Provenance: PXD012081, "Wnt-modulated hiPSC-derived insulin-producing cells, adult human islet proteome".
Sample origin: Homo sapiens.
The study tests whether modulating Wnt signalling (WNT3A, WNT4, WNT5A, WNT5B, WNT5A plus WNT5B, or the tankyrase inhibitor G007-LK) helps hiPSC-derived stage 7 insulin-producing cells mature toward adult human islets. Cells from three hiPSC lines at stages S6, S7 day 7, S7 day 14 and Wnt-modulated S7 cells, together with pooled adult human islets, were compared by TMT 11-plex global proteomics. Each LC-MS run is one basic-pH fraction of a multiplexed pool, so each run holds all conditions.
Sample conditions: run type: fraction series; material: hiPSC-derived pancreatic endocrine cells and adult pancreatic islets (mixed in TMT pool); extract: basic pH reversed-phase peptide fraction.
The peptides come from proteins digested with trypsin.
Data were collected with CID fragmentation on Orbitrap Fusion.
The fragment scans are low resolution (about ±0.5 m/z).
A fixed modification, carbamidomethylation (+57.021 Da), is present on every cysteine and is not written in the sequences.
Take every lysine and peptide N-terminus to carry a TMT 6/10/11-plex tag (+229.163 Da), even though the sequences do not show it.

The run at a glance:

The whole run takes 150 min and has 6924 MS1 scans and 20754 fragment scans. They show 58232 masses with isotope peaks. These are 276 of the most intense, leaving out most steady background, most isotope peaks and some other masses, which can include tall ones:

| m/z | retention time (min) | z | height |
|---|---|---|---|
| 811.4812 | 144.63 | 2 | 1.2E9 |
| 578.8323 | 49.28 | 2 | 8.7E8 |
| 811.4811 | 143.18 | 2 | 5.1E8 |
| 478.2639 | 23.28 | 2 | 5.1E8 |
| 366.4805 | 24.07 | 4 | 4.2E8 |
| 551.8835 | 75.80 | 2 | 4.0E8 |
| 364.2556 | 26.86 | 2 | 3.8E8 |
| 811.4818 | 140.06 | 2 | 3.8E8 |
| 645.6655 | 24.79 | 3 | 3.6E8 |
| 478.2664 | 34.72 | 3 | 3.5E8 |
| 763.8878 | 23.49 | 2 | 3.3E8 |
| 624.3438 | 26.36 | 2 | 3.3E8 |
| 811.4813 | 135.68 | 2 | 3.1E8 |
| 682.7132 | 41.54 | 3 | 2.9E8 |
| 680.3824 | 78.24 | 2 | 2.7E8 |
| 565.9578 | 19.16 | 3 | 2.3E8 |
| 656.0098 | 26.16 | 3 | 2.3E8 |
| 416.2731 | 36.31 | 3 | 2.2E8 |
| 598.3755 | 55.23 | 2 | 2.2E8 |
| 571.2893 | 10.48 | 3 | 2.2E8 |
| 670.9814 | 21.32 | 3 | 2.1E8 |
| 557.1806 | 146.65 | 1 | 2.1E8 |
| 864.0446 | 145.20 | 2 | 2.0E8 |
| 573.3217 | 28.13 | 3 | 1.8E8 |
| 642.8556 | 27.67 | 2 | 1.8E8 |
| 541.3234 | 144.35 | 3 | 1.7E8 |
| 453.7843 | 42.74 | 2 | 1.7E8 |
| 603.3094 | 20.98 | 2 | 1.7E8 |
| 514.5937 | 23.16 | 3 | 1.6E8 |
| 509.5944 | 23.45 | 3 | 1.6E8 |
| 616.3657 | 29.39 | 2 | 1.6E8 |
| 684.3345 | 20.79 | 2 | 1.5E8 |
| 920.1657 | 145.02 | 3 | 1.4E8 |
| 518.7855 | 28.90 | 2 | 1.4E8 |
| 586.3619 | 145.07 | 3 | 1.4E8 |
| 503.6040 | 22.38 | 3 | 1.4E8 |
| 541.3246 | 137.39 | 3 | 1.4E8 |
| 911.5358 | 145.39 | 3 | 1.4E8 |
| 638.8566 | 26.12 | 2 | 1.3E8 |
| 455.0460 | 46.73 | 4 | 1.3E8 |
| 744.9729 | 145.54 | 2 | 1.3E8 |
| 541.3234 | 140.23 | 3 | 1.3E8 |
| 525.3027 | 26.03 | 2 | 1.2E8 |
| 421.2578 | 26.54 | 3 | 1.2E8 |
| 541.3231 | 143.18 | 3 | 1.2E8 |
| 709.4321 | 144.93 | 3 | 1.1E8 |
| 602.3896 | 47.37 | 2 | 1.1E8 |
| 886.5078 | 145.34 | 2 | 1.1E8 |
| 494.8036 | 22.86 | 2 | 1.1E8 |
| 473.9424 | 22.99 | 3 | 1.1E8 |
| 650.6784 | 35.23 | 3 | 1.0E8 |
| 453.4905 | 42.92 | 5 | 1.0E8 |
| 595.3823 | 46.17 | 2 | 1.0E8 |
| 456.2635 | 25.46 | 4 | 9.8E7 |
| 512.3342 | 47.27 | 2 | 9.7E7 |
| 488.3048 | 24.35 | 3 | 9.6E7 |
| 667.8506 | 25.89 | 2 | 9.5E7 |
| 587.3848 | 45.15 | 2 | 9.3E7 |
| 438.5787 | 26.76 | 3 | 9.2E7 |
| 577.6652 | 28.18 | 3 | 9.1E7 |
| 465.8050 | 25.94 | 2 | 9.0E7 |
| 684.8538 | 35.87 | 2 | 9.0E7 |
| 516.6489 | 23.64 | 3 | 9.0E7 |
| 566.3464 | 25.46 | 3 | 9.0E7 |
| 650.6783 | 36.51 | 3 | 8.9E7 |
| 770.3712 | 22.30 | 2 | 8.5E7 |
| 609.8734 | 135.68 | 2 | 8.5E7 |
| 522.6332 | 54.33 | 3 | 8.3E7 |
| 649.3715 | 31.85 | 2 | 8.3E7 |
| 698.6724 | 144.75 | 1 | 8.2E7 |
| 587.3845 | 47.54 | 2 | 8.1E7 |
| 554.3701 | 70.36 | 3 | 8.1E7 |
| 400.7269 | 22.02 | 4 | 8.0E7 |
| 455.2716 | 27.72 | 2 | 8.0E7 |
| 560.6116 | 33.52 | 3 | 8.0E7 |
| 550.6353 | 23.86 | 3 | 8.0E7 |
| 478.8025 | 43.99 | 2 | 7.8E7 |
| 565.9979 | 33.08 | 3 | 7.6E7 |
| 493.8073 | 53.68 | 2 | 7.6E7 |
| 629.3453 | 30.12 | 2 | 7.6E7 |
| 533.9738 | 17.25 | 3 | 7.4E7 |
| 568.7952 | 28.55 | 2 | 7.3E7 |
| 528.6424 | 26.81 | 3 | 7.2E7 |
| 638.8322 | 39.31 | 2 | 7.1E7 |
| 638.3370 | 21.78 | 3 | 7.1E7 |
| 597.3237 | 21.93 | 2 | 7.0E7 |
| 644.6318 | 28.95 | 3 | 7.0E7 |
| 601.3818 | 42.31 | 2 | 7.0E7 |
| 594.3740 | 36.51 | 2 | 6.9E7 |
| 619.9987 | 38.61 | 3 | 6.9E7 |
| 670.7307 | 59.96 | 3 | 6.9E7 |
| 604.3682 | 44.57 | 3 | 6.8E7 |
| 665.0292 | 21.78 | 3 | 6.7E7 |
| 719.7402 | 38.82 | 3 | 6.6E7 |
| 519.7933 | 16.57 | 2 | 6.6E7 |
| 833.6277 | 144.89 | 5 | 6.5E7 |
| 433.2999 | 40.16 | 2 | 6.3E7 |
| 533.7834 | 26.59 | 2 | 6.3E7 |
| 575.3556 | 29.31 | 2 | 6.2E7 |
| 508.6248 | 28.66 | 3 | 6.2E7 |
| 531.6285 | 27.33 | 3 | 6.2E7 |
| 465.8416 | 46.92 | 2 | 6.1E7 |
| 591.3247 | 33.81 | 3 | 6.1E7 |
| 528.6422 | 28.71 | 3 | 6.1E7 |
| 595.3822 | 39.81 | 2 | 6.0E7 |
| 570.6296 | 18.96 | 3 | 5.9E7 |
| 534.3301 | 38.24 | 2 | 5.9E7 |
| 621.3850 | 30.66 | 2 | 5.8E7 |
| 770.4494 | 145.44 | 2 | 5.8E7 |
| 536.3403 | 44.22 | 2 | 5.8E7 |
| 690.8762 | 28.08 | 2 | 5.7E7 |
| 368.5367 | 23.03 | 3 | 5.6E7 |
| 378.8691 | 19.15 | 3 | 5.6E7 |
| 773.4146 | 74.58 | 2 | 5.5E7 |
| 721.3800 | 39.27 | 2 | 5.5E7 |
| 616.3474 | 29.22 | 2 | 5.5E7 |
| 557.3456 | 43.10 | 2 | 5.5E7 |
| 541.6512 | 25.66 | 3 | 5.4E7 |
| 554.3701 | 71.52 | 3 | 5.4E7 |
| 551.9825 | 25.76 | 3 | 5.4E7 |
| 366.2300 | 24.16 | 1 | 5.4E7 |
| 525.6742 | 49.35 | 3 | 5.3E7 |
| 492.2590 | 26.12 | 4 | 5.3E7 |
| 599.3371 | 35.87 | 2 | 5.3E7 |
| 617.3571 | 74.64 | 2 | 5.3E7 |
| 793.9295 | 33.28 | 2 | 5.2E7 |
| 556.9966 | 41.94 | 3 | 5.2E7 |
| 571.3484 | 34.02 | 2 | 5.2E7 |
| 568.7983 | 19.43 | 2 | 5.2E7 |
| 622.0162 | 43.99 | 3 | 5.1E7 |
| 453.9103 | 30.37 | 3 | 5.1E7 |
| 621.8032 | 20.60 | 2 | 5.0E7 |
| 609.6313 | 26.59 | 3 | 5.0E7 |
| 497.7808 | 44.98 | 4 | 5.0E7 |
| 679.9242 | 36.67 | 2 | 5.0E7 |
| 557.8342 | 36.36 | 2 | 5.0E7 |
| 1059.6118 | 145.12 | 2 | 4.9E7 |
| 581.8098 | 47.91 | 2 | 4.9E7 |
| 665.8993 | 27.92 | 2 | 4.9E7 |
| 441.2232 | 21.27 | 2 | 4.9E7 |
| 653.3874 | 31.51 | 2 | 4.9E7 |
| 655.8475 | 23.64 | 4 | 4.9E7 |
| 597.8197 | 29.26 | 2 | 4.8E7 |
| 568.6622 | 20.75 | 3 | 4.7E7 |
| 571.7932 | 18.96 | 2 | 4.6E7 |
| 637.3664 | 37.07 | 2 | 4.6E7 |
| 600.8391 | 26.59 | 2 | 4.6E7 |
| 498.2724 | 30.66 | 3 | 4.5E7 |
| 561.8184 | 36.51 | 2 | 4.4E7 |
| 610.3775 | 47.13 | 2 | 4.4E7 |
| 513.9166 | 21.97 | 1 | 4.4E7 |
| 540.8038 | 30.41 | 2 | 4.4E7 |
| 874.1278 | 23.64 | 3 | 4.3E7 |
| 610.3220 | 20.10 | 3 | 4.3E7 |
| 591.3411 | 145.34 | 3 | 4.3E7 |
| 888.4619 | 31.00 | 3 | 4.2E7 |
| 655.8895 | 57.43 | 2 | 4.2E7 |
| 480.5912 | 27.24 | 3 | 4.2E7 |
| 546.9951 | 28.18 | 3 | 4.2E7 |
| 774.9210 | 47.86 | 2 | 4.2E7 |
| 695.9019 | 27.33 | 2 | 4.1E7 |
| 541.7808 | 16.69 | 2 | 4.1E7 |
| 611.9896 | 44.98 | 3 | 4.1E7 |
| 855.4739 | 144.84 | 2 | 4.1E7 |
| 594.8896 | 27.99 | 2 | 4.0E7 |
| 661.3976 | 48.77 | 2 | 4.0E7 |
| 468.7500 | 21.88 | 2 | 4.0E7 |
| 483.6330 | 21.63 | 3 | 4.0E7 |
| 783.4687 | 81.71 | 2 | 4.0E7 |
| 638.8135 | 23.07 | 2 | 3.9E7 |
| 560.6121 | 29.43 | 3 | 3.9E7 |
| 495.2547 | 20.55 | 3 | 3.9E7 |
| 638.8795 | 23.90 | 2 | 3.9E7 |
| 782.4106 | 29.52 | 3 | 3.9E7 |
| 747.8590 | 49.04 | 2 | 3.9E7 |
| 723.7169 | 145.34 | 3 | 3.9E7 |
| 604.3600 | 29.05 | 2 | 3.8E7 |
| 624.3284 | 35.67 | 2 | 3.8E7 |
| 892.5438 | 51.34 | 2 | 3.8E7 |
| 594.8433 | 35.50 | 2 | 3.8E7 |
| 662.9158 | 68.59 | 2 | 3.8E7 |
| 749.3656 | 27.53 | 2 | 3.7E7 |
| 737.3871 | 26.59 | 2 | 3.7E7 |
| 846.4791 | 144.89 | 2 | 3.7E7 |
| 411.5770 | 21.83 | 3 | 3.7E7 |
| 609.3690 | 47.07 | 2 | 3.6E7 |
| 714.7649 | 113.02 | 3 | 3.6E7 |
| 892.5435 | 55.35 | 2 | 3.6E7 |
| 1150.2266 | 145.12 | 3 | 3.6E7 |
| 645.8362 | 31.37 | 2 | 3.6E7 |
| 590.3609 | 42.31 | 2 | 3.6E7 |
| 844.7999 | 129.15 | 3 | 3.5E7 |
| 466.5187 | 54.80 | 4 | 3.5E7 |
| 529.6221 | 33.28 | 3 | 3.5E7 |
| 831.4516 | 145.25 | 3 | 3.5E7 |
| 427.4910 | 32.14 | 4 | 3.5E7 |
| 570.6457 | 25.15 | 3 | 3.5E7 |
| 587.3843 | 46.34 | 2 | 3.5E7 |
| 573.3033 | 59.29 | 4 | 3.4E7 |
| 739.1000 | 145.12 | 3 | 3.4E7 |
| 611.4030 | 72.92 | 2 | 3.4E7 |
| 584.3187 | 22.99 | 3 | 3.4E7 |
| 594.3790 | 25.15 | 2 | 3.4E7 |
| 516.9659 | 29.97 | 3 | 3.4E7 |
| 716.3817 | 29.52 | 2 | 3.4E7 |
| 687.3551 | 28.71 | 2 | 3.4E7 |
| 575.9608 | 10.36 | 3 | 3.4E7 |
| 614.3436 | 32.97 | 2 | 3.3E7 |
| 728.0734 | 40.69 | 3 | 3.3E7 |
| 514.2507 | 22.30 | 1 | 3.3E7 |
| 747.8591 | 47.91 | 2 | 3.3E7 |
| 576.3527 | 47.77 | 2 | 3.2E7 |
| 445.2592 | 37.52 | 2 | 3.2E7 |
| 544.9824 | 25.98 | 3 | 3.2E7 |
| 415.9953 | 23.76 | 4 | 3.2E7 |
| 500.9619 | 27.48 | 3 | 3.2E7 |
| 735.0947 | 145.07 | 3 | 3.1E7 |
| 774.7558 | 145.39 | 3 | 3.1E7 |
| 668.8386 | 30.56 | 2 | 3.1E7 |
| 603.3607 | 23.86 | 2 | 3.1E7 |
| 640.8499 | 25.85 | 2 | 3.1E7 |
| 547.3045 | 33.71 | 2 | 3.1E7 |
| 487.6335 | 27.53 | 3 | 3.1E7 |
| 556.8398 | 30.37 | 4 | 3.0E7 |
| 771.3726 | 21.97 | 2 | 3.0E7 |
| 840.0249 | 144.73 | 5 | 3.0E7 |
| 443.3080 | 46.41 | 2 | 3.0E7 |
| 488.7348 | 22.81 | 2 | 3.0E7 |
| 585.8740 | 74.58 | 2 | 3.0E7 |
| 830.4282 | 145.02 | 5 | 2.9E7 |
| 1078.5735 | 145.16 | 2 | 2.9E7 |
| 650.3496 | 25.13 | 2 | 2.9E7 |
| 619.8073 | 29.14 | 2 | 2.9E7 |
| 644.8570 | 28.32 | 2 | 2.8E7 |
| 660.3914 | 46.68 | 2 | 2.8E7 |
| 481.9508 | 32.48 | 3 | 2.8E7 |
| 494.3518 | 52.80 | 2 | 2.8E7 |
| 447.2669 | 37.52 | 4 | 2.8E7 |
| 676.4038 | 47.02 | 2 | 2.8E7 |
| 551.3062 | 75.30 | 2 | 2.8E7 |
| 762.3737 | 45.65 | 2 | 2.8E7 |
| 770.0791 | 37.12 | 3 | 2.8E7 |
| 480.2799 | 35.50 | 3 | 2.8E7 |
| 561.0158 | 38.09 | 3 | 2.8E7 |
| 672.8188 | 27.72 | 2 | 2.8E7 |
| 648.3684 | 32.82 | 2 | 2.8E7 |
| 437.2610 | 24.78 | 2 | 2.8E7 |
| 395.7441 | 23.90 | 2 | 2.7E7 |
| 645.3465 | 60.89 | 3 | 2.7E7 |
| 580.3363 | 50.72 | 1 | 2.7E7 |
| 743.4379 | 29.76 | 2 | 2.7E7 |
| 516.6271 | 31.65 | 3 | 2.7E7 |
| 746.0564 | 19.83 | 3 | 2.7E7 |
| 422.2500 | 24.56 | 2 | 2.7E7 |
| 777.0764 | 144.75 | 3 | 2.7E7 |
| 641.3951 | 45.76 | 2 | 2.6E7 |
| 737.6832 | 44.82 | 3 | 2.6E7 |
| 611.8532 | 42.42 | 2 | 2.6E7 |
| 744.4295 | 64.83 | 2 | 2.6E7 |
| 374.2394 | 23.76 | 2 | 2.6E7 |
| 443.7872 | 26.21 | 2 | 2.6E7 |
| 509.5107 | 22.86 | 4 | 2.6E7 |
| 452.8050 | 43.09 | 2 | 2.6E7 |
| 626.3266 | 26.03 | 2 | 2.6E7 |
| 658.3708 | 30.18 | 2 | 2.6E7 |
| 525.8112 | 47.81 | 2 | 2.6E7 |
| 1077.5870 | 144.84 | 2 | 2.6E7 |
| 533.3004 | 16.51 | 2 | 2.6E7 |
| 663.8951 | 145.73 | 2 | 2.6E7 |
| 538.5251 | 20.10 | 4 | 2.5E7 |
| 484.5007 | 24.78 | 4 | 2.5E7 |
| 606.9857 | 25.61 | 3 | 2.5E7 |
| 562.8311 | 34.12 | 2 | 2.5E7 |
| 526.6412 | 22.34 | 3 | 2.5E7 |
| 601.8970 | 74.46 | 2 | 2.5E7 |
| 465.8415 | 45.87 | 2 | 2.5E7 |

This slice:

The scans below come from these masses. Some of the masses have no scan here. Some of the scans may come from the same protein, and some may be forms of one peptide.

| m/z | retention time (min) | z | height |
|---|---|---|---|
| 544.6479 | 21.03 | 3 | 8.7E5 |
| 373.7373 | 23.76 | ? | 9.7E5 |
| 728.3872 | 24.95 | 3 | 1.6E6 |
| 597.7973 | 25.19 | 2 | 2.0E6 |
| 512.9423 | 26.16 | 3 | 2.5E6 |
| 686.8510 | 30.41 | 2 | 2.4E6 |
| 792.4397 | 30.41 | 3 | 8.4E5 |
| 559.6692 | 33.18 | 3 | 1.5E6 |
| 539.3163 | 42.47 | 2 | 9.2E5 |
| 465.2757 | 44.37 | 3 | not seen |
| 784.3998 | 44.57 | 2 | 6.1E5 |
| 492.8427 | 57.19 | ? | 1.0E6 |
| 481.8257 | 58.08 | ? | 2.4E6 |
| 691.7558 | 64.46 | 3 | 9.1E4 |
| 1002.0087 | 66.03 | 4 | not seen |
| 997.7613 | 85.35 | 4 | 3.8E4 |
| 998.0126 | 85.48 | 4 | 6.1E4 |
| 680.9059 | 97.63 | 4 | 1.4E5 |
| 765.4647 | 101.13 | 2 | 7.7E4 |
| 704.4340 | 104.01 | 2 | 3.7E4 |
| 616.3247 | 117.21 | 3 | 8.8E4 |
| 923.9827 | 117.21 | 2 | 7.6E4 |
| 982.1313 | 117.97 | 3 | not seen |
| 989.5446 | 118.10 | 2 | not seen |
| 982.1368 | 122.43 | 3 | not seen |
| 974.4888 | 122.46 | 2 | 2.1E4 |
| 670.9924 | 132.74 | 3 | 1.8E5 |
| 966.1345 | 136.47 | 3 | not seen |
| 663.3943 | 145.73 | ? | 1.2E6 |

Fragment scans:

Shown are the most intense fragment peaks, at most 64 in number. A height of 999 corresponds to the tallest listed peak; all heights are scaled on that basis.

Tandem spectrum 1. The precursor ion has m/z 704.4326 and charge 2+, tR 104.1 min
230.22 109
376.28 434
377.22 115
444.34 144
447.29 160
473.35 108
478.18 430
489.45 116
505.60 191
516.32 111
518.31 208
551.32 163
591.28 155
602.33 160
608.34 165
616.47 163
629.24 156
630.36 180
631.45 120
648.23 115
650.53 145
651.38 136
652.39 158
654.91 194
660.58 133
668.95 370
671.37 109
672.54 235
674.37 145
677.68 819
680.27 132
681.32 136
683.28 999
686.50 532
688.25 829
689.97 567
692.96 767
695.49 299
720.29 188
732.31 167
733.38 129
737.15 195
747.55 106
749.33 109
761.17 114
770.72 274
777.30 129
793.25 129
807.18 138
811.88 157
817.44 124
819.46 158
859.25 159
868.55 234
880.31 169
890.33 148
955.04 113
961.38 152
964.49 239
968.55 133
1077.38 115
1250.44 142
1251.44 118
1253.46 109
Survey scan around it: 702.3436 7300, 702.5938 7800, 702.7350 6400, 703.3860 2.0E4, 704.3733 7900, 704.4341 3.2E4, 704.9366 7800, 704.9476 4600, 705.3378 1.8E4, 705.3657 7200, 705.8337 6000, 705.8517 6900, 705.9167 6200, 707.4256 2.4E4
Proposed sequence: TIFQ[Deamidated]GIAAK (99%)
From: 6-phosphogluconate dehydrogenase, decarboxylating (PGD, P52209)
Fragment matches: [(376.28, "y1"), (377.22, "y1 13C"), (444.34, "b2"), (447.29, "y2"), (518.31, "y3"), (591.28, "b3"), (671.37, "y5-NH3"), (688.25, "y5"), (695.49, "precursor-H2O++"), (720.29, "b4"), (777.30, "b5"), (817.44, "y6"), (890.33, "b6"), (961.38, "b7"), (964.49, "y7")]

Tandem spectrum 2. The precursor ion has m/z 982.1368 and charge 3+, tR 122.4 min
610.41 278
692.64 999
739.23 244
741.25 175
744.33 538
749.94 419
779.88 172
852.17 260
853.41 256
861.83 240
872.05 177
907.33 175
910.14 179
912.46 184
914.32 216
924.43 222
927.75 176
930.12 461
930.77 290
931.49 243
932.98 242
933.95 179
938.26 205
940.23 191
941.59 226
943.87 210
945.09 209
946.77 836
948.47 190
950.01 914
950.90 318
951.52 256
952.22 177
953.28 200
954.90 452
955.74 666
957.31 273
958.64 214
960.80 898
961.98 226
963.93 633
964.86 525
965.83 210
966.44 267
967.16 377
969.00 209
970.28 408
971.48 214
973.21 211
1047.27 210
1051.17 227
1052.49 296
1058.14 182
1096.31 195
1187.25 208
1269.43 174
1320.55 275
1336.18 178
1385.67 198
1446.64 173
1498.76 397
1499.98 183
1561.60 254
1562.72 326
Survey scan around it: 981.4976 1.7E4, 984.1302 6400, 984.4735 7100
Proposed sequence: NDITAWQECVN[Deamidated]NSMAQLEHQAVR (45%); else NDITAWQECVNNSMAQ[Deamidated]LEHQAVR (30%); else NDITAWQECVNN[Deamidated]SMAQLEHQAVR (15%)
From: Pre-mRNA-splicing factor SPF27 (BCAS2, O75934)
Fragment matches (best match): [(610.41, "y5"), (692.64, "y12++"), (739.23, "y6"), (744.33, "b5"), (749.94, "y13++"), (912.46, "b6-H2O"), (943.87, "y16++"), (1047.27, "b16++"), (1187.25, "y20++"), (1269.43, "y11"), (1336.18, "b21++"), (1385.67, "b22++"), (1446.64, "b10"), (1498.76, "y13"), (1561.60, "b11")]

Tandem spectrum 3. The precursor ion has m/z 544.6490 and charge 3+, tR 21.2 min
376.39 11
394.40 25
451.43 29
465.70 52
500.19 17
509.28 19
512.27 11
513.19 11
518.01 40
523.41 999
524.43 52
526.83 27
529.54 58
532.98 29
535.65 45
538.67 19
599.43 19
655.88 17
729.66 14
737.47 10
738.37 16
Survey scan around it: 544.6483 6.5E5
Proposed sequence: KAENPAQLM[Oxidation]R (99%)
From: Phosphatidylinositol N-acetylglucosaminyltransferase subunit Q (PIGQ, Q9BRB3)
Fragment matches: [(394.40, "b3++"), (451.43, "b4++"), (523.41, "y9++"), (535.65, "b6++")]

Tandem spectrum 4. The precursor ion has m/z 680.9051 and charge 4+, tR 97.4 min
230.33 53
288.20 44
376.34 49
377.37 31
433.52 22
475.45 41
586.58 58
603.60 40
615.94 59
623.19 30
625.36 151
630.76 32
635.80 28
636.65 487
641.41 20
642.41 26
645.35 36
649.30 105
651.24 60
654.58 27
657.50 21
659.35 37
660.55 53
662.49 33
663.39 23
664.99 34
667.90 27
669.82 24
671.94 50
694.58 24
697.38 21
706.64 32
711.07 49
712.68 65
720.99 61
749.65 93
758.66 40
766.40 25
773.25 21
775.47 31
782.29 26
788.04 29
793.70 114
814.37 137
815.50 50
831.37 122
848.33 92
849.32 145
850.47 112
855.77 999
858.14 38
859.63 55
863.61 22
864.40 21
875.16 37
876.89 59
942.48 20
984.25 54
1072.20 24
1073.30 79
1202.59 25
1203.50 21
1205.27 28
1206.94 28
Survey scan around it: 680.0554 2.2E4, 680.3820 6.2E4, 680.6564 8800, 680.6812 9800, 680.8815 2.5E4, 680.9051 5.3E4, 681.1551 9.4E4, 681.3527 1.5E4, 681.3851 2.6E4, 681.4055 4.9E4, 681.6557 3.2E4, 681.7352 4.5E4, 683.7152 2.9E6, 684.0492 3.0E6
Proposed sequence: LNEIDKESQKPFEVK (99%)
From: Isoform 2 of NADH dehydrogenase [ubiquinone] flavoprotein 3, mitochondrial (NDUFV3, P56181-2)
Fragment matches: [(475.45, "y2"), (625.36, "b10+++"), (636.65, "y10+++"), (694.58, "b8++"), (711.07, "y8++"), (758.66, "b9++"), (775.47, "y9++"), (793.70, "y14+++"), (814.37, "b5"), (815.50, "b5 13C"), (831.37, "y5-NH3"), (848.33, "y5")]

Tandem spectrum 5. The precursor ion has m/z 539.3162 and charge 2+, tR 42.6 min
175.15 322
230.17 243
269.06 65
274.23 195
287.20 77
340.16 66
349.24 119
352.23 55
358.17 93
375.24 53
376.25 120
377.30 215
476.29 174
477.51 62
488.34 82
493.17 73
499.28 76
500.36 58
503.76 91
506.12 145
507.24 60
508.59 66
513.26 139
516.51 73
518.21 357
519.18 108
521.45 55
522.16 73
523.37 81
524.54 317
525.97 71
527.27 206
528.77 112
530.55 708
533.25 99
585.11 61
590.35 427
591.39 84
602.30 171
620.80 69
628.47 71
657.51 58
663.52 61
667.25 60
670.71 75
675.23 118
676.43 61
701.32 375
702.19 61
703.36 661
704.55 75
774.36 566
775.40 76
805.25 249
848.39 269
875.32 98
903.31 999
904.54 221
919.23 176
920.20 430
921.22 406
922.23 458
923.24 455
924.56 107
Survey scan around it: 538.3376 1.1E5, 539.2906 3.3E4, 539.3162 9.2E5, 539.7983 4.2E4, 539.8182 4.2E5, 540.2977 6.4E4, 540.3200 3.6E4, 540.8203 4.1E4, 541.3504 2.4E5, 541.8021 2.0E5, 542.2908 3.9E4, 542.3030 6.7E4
Proposed sequence: FVNIAER (99%)
From: Lysine-specific demethylase 4A (KDM4A, O75164)
Fragment matches: [(175.15, "y1"), (287.20, "y2-NH3"), (349.24, "a1"), (358.17, "y3-NH3"), (375.24, "y3"), (377.30, "b1"), (476.29, "b2"), (488.34, "y4"), (530.55, "precursor-H2O++"), (590.35, "b3"), (591.39, "b3 13C"), (602.30, "y5"), (701.32, "y6"), (702.19, "y6 13C"), (703.36, "b4"), (704.55, "b4 13C"), (774.36, "b5"), (775.40, "b5 13C"), (903.31, "b6")]

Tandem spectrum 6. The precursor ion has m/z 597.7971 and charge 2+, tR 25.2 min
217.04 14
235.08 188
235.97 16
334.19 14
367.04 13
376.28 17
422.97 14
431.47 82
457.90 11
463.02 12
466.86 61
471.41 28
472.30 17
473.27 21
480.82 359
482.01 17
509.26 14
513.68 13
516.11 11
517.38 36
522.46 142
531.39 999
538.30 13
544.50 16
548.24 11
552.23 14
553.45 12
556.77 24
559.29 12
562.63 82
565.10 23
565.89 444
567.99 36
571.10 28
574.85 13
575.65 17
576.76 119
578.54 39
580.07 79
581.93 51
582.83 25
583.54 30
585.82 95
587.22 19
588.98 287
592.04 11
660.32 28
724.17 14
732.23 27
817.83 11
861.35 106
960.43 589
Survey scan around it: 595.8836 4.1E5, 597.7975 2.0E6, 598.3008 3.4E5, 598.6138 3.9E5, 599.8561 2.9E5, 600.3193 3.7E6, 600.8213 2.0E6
Proposed sequence: LQNM[Oxidation]EVTD (99%)
From: Serine--tRNA ligase, cytoplasmic (SARS1, P49591)
Fragment matches: [(235.08, "y2"), (471.41, "b2"), (588.98, "precursor-H2O++"), (732.23, "b4"), (861.35, "b5"), (960.43, "b6")]

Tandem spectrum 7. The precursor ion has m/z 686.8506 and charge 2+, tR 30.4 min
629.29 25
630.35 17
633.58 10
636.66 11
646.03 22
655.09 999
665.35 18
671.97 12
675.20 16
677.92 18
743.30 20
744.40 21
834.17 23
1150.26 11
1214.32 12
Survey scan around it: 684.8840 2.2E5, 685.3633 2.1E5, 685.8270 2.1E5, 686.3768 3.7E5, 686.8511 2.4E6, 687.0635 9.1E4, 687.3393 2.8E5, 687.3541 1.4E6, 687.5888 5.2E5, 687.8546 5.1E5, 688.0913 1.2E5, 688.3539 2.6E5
Proposed sequence: TM[Oxidation]VCAGGYIR (60%); else something else (40%)
From: Chymotrypsin-like elastase family member 3A (CELA3A, P09093), if the peptide is right
Fragment matches: no assignments

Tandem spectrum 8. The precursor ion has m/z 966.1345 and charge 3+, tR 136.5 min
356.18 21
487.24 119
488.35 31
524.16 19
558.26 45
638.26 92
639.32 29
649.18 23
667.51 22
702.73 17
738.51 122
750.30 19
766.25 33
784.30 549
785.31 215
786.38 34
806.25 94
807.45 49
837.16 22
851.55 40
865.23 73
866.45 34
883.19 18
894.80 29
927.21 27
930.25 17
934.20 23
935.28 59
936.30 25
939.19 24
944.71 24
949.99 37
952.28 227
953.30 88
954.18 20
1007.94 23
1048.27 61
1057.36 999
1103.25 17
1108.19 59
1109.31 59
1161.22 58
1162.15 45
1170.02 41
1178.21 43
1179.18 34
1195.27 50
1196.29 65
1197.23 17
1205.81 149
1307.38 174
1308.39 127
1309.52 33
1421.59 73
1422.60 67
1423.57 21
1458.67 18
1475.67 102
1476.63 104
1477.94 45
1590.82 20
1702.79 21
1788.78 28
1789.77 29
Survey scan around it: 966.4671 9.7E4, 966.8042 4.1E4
Proposed sequence: FQSCLSPEEPAPESPQVPEAPGGSAV (90%)
From: TSC22 domain family protein 3 (TSC22D3, Q99576)
Fragment matches: [(487.24, "y6 or b2-H2O"), (558.26, "y7"), (738.51, "b11++"), (766.25, "y9-H2O"), (784.30, "y9"), (785.31, "y9 13C"), (883.19, "y10"), (894.80, "b14++"), (935.28, "b6-NH3"), (936.30, "b6-NH3 13C"), (952.28, "b6"), (953.30, "b6 13C"), (1057.36, "b17++"), (1108.19, "y12"), (1170.02, "b19++"), (1195.27, "y13"), (1205.81, "b20++"), (1307.38, "b9"), (1308.39, "b9 13C"), (1421.59, "y15"), (1422.60, "y15 13C"), (1475.67, "b11"), (1476.63, "b11 13C"), (1788.78, "b14"), (1789.77, "b14 13C")]

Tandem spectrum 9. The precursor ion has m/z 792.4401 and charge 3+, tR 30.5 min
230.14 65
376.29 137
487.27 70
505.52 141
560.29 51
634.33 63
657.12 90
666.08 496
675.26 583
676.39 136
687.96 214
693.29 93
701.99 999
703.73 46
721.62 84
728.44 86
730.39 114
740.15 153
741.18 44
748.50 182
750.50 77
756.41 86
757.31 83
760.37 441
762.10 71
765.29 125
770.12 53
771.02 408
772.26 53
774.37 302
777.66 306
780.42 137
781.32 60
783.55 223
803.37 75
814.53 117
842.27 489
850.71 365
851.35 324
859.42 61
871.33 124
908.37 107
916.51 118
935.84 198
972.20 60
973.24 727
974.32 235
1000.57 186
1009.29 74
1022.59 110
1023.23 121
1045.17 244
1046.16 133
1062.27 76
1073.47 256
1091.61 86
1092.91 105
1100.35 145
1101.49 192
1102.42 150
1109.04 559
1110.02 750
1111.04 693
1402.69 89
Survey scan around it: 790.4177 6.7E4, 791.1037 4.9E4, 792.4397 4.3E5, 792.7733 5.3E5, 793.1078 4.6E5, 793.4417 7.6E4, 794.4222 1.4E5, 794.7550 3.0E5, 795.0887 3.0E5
Proposed sequence: TTQDQLEKPQNEEK (99%)
From: cAMP-dependent protein kinase inhibitor beta (PKIB, Q9C010)
Fragment matches: [(376.29, "y1"), (560.29, "b3"), (634.33, "y3"), (657.12, "b4-H2O or y7-H2O++"), (666.08, "y7++"), (675.26, "b4"), (676.39, "b4 13C"), (693.29, "b8-NH3++ or b8-H2O++"), (701.99, "b8++"), (730.39, "y8++"), (748.50, "y4"), (750.50, "b9++"), (803.37, "b5"), (814.53, "b10++"), (850.71, "y10++"), (859.42, "y5-NH3"), (871.33, "b11++"), (908.37, "y11++"), (916.51, "b6"), (935.84, "b12++"), (972.20, "y12++"), (973.24, "y6"), (974.32, "y6 13C"), (1000.57, "b13++"), (1023.23, "y13++"), (1402.69, "b8")]

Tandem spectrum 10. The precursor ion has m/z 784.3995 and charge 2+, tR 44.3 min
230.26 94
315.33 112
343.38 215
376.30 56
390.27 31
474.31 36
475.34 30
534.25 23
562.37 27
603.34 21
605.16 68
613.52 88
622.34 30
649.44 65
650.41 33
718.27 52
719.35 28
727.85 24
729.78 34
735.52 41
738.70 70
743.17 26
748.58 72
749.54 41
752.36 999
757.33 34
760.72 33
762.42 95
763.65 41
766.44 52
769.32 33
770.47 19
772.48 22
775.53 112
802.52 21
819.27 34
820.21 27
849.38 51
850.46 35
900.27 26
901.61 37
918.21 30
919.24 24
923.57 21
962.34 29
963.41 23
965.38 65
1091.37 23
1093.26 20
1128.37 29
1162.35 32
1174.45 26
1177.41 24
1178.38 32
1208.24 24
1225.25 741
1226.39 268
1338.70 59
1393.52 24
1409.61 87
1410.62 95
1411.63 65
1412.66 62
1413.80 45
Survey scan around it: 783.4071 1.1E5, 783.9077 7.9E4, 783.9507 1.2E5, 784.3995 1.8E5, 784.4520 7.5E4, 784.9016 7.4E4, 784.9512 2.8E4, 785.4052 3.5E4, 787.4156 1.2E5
Proposed sequence: IPYGQCTIACR (99%)
From: Signal peptide peptidase-like 2A (SPPL2A, Q8TCT8)
Fragment matches: [(315.33, "a1"), (343.38, "b1"), (613.52, "y10++"), (762.42, "y6-H2O"), (775.53, "precursor-H2O++"), (965.38, "y8"), (1128.37, "y9"), (1225.25, "y10"), (1226.39, "y10 13C"), (1393.52, "b10")]

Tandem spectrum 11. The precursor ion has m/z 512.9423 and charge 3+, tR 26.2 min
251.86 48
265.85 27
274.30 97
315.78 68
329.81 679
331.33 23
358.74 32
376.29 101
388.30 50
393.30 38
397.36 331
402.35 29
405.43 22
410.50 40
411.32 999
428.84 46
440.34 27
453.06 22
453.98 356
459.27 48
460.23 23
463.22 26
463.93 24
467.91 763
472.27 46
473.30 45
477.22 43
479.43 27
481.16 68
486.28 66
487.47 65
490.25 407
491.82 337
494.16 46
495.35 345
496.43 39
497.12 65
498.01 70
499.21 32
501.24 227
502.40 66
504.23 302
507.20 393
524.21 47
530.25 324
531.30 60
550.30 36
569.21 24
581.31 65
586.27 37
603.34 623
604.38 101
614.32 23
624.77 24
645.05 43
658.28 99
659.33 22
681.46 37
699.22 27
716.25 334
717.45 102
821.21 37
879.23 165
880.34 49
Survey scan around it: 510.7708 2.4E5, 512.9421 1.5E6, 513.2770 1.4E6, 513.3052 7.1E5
Proposed sequence: YHQYILNSNR (99%)
From: Melanoma-associated antigen D4 (MAGED4, Q96JG8)
Fragment matches: [(329.81, "b3++"), (358.74, "y6++"), (376.29, "y3"), (393.30, "b1"), (411.32, "b4++"), (440.34, "y7++"), (467.91, "b5++"), (490.25, "y4"), (504.23, "y8++"), (507.20, "precursor-H2O+++"), (530.25, "b2"), (531.30, "b2 13C"), (603.34, "y5"), (604.38, "y5 13C"), (658.28, "b3"), (659.33, "b3 13C"), (716.25, "y6"), (717.45, "y6 13C"), (879.23, "y7"), (880.34, "y7 13C")]

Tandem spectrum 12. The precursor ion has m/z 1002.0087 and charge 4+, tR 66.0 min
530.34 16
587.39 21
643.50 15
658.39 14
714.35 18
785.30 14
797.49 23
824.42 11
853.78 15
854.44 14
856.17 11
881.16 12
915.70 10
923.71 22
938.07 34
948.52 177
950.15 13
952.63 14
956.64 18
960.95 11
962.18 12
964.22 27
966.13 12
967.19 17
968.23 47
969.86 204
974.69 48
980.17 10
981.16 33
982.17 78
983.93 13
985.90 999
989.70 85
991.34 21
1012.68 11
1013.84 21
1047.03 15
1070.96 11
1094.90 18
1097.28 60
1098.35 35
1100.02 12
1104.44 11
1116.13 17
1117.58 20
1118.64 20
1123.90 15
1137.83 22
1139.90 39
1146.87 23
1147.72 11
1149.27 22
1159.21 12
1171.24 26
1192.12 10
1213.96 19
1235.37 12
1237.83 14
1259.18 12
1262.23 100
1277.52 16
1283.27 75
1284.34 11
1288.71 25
Proposed sequence: AEAAAAAM[Oxidation]ATPARPGEAEDAAERPLQDEPAAAAGPGK isolated at M+1 (60%); else AEAAAAAMATPARP[Oxidation]GEAEDAAERPLQDEPAAAAGPGK isolated at M+1 (25%); else something else (15%)
From: Zinc finger CCHC domain-containing protein 3 (ZCCHC3, Q9NUD5)
Fragment matches (best match): [(968.23, "y9"), (969.86, "b27+++"), (989.70, "y18++"), (1013.84, "b19++"), (1097.28, "y10"), (1098.35, "y10 13C"), (1137.83, "y21-H2O++"), (1146.87, "y21++"), (1149.27, "b22++"), (1288.71, "y24++")]

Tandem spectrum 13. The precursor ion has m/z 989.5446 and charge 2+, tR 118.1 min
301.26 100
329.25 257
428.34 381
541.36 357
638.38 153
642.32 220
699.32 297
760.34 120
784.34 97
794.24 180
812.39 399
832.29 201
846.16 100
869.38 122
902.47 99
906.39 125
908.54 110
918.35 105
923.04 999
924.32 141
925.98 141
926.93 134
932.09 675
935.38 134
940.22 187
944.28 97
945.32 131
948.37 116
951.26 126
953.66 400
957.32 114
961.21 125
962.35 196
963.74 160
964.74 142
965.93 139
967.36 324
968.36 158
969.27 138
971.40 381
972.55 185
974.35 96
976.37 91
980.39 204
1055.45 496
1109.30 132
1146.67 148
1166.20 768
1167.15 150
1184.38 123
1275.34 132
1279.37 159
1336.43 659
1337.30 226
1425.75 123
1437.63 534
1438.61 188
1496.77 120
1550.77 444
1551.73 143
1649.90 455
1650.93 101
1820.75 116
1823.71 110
Proposed sequence: VVLTGIGADEQLAGYSR (99%)
From: Asparagine synthetase domain-containing protein 1 (ASNSD1, Q9NWL6)
Fragment matches: [(301.26, "a1"), (329.25, "b1"), (428.34, "b2"), (541.36, "b3"), (642.32, "b4"), (699.32, "b5"), (784.34, "a6"), (794.24, "y7"), (812.39, "b6"), (869.38, "b7"), (906.39, "y8-NH3"), (923.04, "y8"), (940.22, "b8"), (980.39, "precursor-H2O++"), (1055.45, "b9"), (1109.30, "y10"), (1166.20, "y11"), (1167.15, "y11 13C"), (1184.38, "b10"), (1279.37, "y12"), (1336.43, "y13"), (1337.30, "y13 13C"), (1425.75, "b12"), (1437.63, "y14"), (1438.61, "y14 13C"), (1496.77, "b13"), (1550.77, "y15"), (1551.73, "y15 13C"), (1649.90, "y16"), (1650.93, "y16 13C")]

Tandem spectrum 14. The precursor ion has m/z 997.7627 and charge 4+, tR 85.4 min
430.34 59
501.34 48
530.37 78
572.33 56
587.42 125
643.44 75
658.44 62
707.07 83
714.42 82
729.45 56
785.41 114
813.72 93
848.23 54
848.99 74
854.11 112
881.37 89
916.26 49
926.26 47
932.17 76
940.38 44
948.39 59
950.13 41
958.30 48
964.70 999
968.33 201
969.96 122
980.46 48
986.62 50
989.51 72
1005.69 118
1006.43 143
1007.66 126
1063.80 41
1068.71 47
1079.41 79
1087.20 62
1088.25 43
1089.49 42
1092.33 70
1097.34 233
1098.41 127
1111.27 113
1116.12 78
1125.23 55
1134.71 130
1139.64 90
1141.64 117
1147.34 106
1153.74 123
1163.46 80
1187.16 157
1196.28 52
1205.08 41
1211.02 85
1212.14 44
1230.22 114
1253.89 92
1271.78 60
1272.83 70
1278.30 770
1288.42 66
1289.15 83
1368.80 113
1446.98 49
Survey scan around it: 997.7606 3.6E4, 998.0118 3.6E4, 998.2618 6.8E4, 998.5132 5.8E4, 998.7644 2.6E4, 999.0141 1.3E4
Proposed sequence: AEAAAAAMATPARPGEAEDAAERPLQDEPAAAAGPGK (99%)
From: Zinc finger CCHC domain-containing protein 3 (ZCCHC3, Q9NUD5)
Fragment matches: [(430.34, "b2"), (501.34, "b3"), (530.37, "y3"), (572.33, "b4"), (587.42, "y4"), (643.44, "b5"), (658.44, "y5"), (707.07, "b13++"), (714.42, "b6"), (729.45, "y6"), (785.41, "b7"), (854.11, "y15++"), (916.26, "b8"), (948.39, "b18++"), (964.70, "b27+++"), (968.33, "y9"), (989.51, "y18++"), (1006.43, "b19++"), (1079.41, "y10-H2O"), (1097.34, "y10"), (1098.41, "y10 13C"), (1111.27, "y20++ or b32+++"), (1134.71, "b33+++"), (1139.64, "y33+++"), (1141.64, "b22++"), (1147.34, "y21++"), (1153.74, "b34+++"), (1163.46, "y34+++"), (1187.16, "y35+++"), (1230.22, "y36+++")]

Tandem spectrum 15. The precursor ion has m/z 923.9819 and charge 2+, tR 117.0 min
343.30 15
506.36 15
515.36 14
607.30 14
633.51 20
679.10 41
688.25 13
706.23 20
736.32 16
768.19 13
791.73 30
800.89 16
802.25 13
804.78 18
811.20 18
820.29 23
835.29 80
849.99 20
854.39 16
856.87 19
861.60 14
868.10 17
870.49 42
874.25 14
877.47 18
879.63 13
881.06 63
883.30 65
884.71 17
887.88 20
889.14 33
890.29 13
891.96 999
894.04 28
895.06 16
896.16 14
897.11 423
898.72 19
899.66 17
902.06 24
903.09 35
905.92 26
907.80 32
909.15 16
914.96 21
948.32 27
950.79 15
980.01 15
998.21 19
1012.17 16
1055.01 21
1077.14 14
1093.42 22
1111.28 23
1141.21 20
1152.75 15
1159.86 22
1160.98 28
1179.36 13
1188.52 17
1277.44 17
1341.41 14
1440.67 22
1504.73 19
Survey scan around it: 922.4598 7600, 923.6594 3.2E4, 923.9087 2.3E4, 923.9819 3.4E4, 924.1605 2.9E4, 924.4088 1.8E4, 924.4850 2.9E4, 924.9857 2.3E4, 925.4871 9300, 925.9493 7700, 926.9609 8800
Proposed sequence: LYTVEYLSNM[Oxidation]VGGR (90%)
From: Bleomycin hydrolase (BLMH, Q13867)
Fragment matches: [(706.23, "b4"), (835.29, "b5"), (914.96, "precursor-H2O++"), (1093.42, "b7-H2O"), (1111.28, "b7")]

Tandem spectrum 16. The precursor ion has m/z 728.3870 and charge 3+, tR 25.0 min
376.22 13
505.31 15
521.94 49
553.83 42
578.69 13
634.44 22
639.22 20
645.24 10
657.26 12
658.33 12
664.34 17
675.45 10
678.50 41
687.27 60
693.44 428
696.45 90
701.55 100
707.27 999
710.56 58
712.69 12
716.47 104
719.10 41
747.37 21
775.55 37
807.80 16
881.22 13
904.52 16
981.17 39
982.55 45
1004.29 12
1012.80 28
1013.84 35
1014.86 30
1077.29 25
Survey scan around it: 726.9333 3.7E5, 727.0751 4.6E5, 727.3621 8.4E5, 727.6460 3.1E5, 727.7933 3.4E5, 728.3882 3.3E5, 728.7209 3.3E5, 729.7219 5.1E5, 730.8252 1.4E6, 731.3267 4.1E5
Proposed sequence: QM[Oxidation]EKDNSELEEK (90%)
From: DNA repair protein RAD50 (RAD50, Q92878)
Fragment matches: [(553.83, "b5++"), (719.10, "b8++"), (747.37, "y4")]

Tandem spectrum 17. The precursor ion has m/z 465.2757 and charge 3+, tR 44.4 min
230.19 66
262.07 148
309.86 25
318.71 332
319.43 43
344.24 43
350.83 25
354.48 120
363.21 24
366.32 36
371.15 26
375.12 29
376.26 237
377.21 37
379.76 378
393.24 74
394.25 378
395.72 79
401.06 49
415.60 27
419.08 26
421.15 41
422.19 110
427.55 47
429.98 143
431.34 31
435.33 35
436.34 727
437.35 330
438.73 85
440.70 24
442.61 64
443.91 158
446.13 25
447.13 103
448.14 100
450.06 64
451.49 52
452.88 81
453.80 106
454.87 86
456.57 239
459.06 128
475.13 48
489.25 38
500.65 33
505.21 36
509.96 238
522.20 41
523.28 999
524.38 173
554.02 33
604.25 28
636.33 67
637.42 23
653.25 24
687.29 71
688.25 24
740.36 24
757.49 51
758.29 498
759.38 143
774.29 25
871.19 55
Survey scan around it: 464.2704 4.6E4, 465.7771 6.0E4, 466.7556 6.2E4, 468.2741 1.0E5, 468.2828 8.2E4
Proposed sequence: TLDQAIM[Oxidation]K (99%)
From: DNA repair protein RAD50 (RAD50, Q92878)
Fragment matches: [(262.07, "y2++"), (318.71, "y3++"), (354.48, "y4++"), (376.26, "y1"), (377.21, "y1 13C"), (379.76, "b5++"), (436.34, "b6++"), (509.96, "b7++"), (523.28, "y2"), (524.38, "y2 13C"), (636.33, "y3"), (637.42, "y3 13C"), (687.29, "b4"), (688.25, "b4 13C"), (758.29, "b5"), (759.38, "b5 13C")]

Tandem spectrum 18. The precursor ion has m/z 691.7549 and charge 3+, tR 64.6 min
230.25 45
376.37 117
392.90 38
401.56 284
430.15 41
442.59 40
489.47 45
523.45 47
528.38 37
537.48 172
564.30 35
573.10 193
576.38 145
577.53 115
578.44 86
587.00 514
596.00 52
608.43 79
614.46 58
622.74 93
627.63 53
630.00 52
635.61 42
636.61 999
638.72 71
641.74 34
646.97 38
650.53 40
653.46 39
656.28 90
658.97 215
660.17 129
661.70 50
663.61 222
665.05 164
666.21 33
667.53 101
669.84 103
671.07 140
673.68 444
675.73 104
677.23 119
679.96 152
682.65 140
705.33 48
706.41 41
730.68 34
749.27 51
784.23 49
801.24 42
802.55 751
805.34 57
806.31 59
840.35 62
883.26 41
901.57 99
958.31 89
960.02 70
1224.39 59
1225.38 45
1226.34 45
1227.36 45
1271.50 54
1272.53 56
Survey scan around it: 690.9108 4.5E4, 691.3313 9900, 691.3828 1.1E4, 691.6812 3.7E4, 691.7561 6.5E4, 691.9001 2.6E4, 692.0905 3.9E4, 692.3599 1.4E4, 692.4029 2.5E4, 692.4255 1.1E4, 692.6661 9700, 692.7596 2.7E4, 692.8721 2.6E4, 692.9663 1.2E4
Proposed sequence: VKDQGSVVPESLK (99%)
From: Microtubule-associated protein 6 (MAP6, Q96JE9)
Fragment matches: [(376.37, "y1"), (401.56, "b3++"), (489.47, "y2"), (537.48, "b6++"), (573.10, "y9++"), (576.38, "y3"), (587.00, "b7++"), (636.61, "b8++"), (705.33, "y4"), (802.55, "y5"), (901.57, "y6")]

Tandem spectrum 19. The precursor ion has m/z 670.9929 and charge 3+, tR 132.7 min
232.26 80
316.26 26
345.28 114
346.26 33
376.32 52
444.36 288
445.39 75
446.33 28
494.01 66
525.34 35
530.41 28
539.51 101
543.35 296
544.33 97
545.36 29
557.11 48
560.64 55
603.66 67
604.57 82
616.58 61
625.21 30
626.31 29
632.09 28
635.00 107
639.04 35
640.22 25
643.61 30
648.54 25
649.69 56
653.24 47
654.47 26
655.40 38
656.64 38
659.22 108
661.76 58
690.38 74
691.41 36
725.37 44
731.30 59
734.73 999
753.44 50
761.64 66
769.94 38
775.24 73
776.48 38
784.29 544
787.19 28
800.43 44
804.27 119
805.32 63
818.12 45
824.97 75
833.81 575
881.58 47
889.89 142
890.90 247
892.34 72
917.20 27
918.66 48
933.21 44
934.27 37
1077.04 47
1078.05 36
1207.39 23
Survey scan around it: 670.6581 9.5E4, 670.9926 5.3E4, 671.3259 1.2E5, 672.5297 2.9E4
Proposed sequence: EQEDCWENFVVLGR isolated at M+1 (99%)
From: Zinc finger CCHC domain-containing protein 3 (ZCCHC3, Q9NUD5)
Fragment matches: [(232.26, "y2"), (345.28, "y3"), (444.36, "y4"), (445.39, "y4 13C"), (525.34, "y5-H2O"), (539.51, "b6++"), (543.35, "y5"), (544.33, "y5 13C"), (690.38, "y6"), (691.41, "y6 13C"), (731.30, "b4"), (734.73, "b9++"), (784.29, "b10++"), (804.27, "y7"), (805.32, "y7 13C"), (833.81, "b11++"), (889.89, "b12++")]

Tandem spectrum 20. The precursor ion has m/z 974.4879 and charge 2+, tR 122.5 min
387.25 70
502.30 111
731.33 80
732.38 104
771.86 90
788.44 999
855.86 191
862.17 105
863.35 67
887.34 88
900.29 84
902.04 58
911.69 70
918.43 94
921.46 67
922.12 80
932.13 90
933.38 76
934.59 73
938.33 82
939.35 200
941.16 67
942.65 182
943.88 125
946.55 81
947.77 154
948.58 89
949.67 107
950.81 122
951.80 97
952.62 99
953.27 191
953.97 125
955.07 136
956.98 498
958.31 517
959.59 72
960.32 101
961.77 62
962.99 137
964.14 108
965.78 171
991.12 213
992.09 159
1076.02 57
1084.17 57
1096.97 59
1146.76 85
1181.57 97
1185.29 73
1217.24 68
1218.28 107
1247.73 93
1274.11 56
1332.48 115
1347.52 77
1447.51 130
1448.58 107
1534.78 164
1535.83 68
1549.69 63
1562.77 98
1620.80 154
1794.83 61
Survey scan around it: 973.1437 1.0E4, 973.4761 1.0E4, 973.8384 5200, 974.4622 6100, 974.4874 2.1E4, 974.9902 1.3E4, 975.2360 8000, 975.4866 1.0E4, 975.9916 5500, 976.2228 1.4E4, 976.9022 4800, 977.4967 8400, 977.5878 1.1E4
Proposed sequence: VATTEMEPGWDDLVR (90%)
From: EPM2A-interacting protein 1 (EPM2AIP1, Q7L775)
Fragment matches: [(387.25, "y3"), (502.30, "y4"), (731.33, "b5"), (862.17, "b6"), (863.35, "b6 13C"), (939.35, "y8-H2O"), (1447.51, "y12"), (1448.58, "y12 13C")]

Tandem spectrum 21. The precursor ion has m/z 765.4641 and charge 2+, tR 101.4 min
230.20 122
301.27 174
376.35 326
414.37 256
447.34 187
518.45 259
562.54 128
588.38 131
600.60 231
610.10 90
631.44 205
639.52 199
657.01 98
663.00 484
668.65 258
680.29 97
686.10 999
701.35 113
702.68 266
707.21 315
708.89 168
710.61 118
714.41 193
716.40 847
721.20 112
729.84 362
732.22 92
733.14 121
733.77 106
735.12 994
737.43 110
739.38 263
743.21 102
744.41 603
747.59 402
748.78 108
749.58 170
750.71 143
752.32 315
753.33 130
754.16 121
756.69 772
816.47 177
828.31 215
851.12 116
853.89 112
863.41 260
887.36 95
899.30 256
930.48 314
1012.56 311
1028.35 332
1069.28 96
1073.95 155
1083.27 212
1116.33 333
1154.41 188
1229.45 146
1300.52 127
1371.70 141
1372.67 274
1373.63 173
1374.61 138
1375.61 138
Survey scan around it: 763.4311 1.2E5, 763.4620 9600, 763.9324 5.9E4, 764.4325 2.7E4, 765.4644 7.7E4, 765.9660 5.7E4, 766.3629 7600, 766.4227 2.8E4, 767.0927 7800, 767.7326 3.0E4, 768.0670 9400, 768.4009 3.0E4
Proposed sequence: ALWNNALAAK (99%)
From: Ubiquitin carboxyl-terminal hydrolase 34 (USP34, Q70CQ2)
Fragment matches: [(301.27, "b1"), (376.35, "y1"), (414.37, "b2"), (447.34, "y2"), (518.45, "y3"), (600.60, "b3"), (631.44, "y4"), (702.68, "y5"), (714.41, "b4"), (756.69, "precursor-H2O++"), (816.47, "y6"), (828.31, "b5"), (930.48, "y7"), (1012.56, "b7"), (1116.33, "y8")]

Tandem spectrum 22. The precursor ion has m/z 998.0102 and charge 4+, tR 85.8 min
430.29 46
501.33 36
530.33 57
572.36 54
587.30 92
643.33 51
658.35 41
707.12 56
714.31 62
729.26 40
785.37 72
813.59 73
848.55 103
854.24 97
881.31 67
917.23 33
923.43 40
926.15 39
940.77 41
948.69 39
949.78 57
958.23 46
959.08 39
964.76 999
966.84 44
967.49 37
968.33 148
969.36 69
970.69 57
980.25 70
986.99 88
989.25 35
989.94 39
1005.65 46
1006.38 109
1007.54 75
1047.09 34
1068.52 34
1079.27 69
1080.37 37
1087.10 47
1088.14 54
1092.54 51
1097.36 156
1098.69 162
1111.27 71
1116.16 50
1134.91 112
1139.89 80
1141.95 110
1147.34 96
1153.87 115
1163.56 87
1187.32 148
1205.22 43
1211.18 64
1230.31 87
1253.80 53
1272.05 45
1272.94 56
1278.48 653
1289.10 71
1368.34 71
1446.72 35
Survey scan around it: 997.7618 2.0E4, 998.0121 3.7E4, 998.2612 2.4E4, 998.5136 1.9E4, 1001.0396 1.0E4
Proposed sequence: AEAAAAAMATPARPGEAEDAAERPLQDEPAAAAGPGK isolated at M+1 (45%); else AEAAAAAMATPARPGEAEDAAERPLQ[Deamidated]DEPAAAAGPGK (30%); else AEAAAAAMATPAR[Deamidated]PGEAEDAAERPLQDEPAAAAGPGK (5%); else something else (20%)
From: Zinc finger CCHC domain-containing protein 3 (ZCCHC3, Q9NUD5), if the peptide is right
Fragment matches (best match): [(430.29, "b2"), (501.33, "b3"), (530.33, "y3"), (572.36, "b4"), (587.30, "y4"), (643.33, "b5"), (658.35, "y5"), (714.31, "b6"), (729.26, "y6"), (785.37, "b7"), (848.55, "b16++"), (854.24, "y15++ or y8-NH3"), (964.76, "b27+++"), (968.33, "y9"), (1006.38, "b19++"), (1047.09, "y19++"), (1097.36, "y10"), (1139.89, "y33+++"), (1141.95, "b22++"), (1147.34, "y21++"), (1153.87, "b34+++"), (1163.56, "y34+++")]

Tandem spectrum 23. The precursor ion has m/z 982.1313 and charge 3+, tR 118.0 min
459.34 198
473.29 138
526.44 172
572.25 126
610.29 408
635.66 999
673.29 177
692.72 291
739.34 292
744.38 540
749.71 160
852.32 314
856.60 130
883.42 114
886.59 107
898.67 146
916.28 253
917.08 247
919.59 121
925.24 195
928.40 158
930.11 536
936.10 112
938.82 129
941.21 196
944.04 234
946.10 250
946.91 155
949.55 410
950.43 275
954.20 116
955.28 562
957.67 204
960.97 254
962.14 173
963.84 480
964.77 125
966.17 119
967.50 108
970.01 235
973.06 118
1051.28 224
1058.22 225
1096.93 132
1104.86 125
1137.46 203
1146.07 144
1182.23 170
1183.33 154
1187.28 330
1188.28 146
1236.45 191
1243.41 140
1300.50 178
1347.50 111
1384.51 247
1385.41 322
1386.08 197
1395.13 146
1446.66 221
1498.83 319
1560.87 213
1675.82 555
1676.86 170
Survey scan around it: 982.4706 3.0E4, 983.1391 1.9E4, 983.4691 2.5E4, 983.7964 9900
Proposed sequence: NDITAWQECVNN[Deamidated]SMAQLEHQAVR (55%); else NDITAWQECVNNSMAQ[Deamidated]LEHQAVR (30%)
From: Pre-mRNA-splicing factor SPF27 (BCAS2, O75934)
Fragment matches (best match): [(459.34, "b2"), (473.29, "y4"), (526.44, "y9++"), (572.25, "b3"), (610.29, "y5"), (635.66, "y11++"), (673.29, "b4"), (692.72, "y12++"), (739.34, "y6"), (744.38, "b5"), (749.71, "y13++"), (852.32, "y7"), (930.11, "b6"), (944.04, "y16++"), (1051.28, "y9"), (1187.28, "y20++"), (1236.45, "b19++"), (1243.41, "y21++"), (1300.50, "b20++"), (1347.50, "b9"), (1384.51, "y12"), (1385.41, "b22++"), (1446.66, "b10"), (1498.83, "y13"), (1675.82, "b12"), (1676.86, "b12 13C")]

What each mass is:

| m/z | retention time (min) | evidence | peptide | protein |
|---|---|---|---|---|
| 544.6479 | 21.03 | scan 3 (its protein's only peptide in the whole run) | KAENPAQLM[Oxidation]R | PIGQ (rests on one peptide) |
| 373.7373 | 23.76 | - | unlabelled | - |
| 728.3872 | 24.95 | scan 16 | QM[Oxidation]EKDNSELEEK | RAD50 |
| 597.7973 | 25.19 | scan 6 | LQNM[Oxidation]EVTD | SARS1 |
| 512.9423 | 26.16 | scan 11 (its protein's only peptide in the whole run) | YHQYILNSNR | MAGED4 (rests on one peptide) |
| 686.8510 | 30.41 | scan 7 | TM[Oxidation]VCAGGYIR (uncertain) | CELA3A, if the peptide is right |
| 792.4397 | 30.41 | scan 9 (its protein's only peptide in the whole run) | TTQDQLEKPQNEEK | PKIB (rests on one peptide) |
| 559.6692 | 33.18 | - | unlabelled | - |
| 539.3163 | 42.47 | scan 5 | FVNIAER | KDM4A |
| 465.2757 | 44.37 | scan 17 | TLDQAIM[Oxidation]K | RAD50 |
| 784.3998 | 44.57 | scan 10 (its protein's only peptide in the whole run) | IPYGQCTIACR | SPPL2A (rests on one peptide) |
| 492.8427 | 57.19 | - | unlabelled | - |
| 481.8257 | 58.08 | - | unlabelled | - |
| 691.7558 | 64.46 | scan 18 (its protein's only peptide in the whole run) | VKDQGSVVPESLK | MAP6 (rests on one peptide) |
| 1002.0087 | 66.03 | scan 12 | AEAAAAAM[Oxidation]ATPARPGEAEDAAERPLQDEPAAAAGPGK isolated at M+1 (site uncertain) | ZCCHC3 |
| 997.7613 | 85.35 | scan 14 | AEAAAAAMATPARPGEAEDAAERPLQDEPAAAAGPGK | ZCCHC3 |
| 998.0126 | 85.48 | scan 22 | AEAAAAAMATPARPGEAEDAAERPLQDEPAAAAGPGK isolated at M+1 (only a guess) | ZCCHC3, if the peptide is right |
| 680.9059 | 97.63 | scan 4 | LNEIDKESQKPFEVK | NDUFV3 |
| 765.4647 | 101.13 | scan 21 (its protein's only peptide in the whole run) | ALWNNALAAK | USP34 (rests on one peptide) |
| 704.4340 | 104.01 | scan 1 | TIFQ[Deamidated]GIAAK | PGD |
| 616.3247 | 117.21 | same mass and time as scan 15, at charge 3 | LYTVEYLSNM[Oxidation]VGGR | BLMH |
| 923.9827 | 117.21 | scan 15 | LYTVEYLSNM[Oxidation]VGGR | BLMH |
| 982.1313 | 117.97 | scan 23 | NDITAWQECVNN[Deamidated]SMAQLEHQAVR (site uncertain) | BCAS2 |
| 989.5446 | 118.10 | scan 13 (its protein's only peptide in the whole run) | VVLTGIGADEQLAGYSR | ASNSD1 (rests on one peptide) |
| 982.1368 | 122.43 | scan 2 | NDITAWQECVN[Deamidated]NSMAQLEHQAVR (site uncertain) | BCAS2 |
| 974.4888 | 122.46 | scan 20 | VATTEMEPGWDDLVR | EPM2AIP1 |
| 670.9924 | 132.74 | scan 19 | EQEDCWENFVVLGR isolated at M+1 | ZCCHC3 |
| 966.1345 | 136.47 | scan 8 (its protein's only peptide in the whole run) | FQSCLSPEEPAPESPQVPEAPGGSAV | TSC22D3 (rests on one peptide) |
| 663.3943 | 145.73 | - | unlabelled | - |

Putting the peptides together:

- Scans 12, 14 and 19: 2 peptides of Zinc finger CCHC domain-containing protein 3 (ZCCHC3, Q9NUD5). These scans cover residues 126-162 and 234-247 of its 403 residues. Scan 22 may belong here too.
- Scans 16 and 17: 2 peptides of DNA repair protein RAD50 (RAD50, Q92878). These scans cover residues 281-292 and 1127-1134 of its 1312 residues.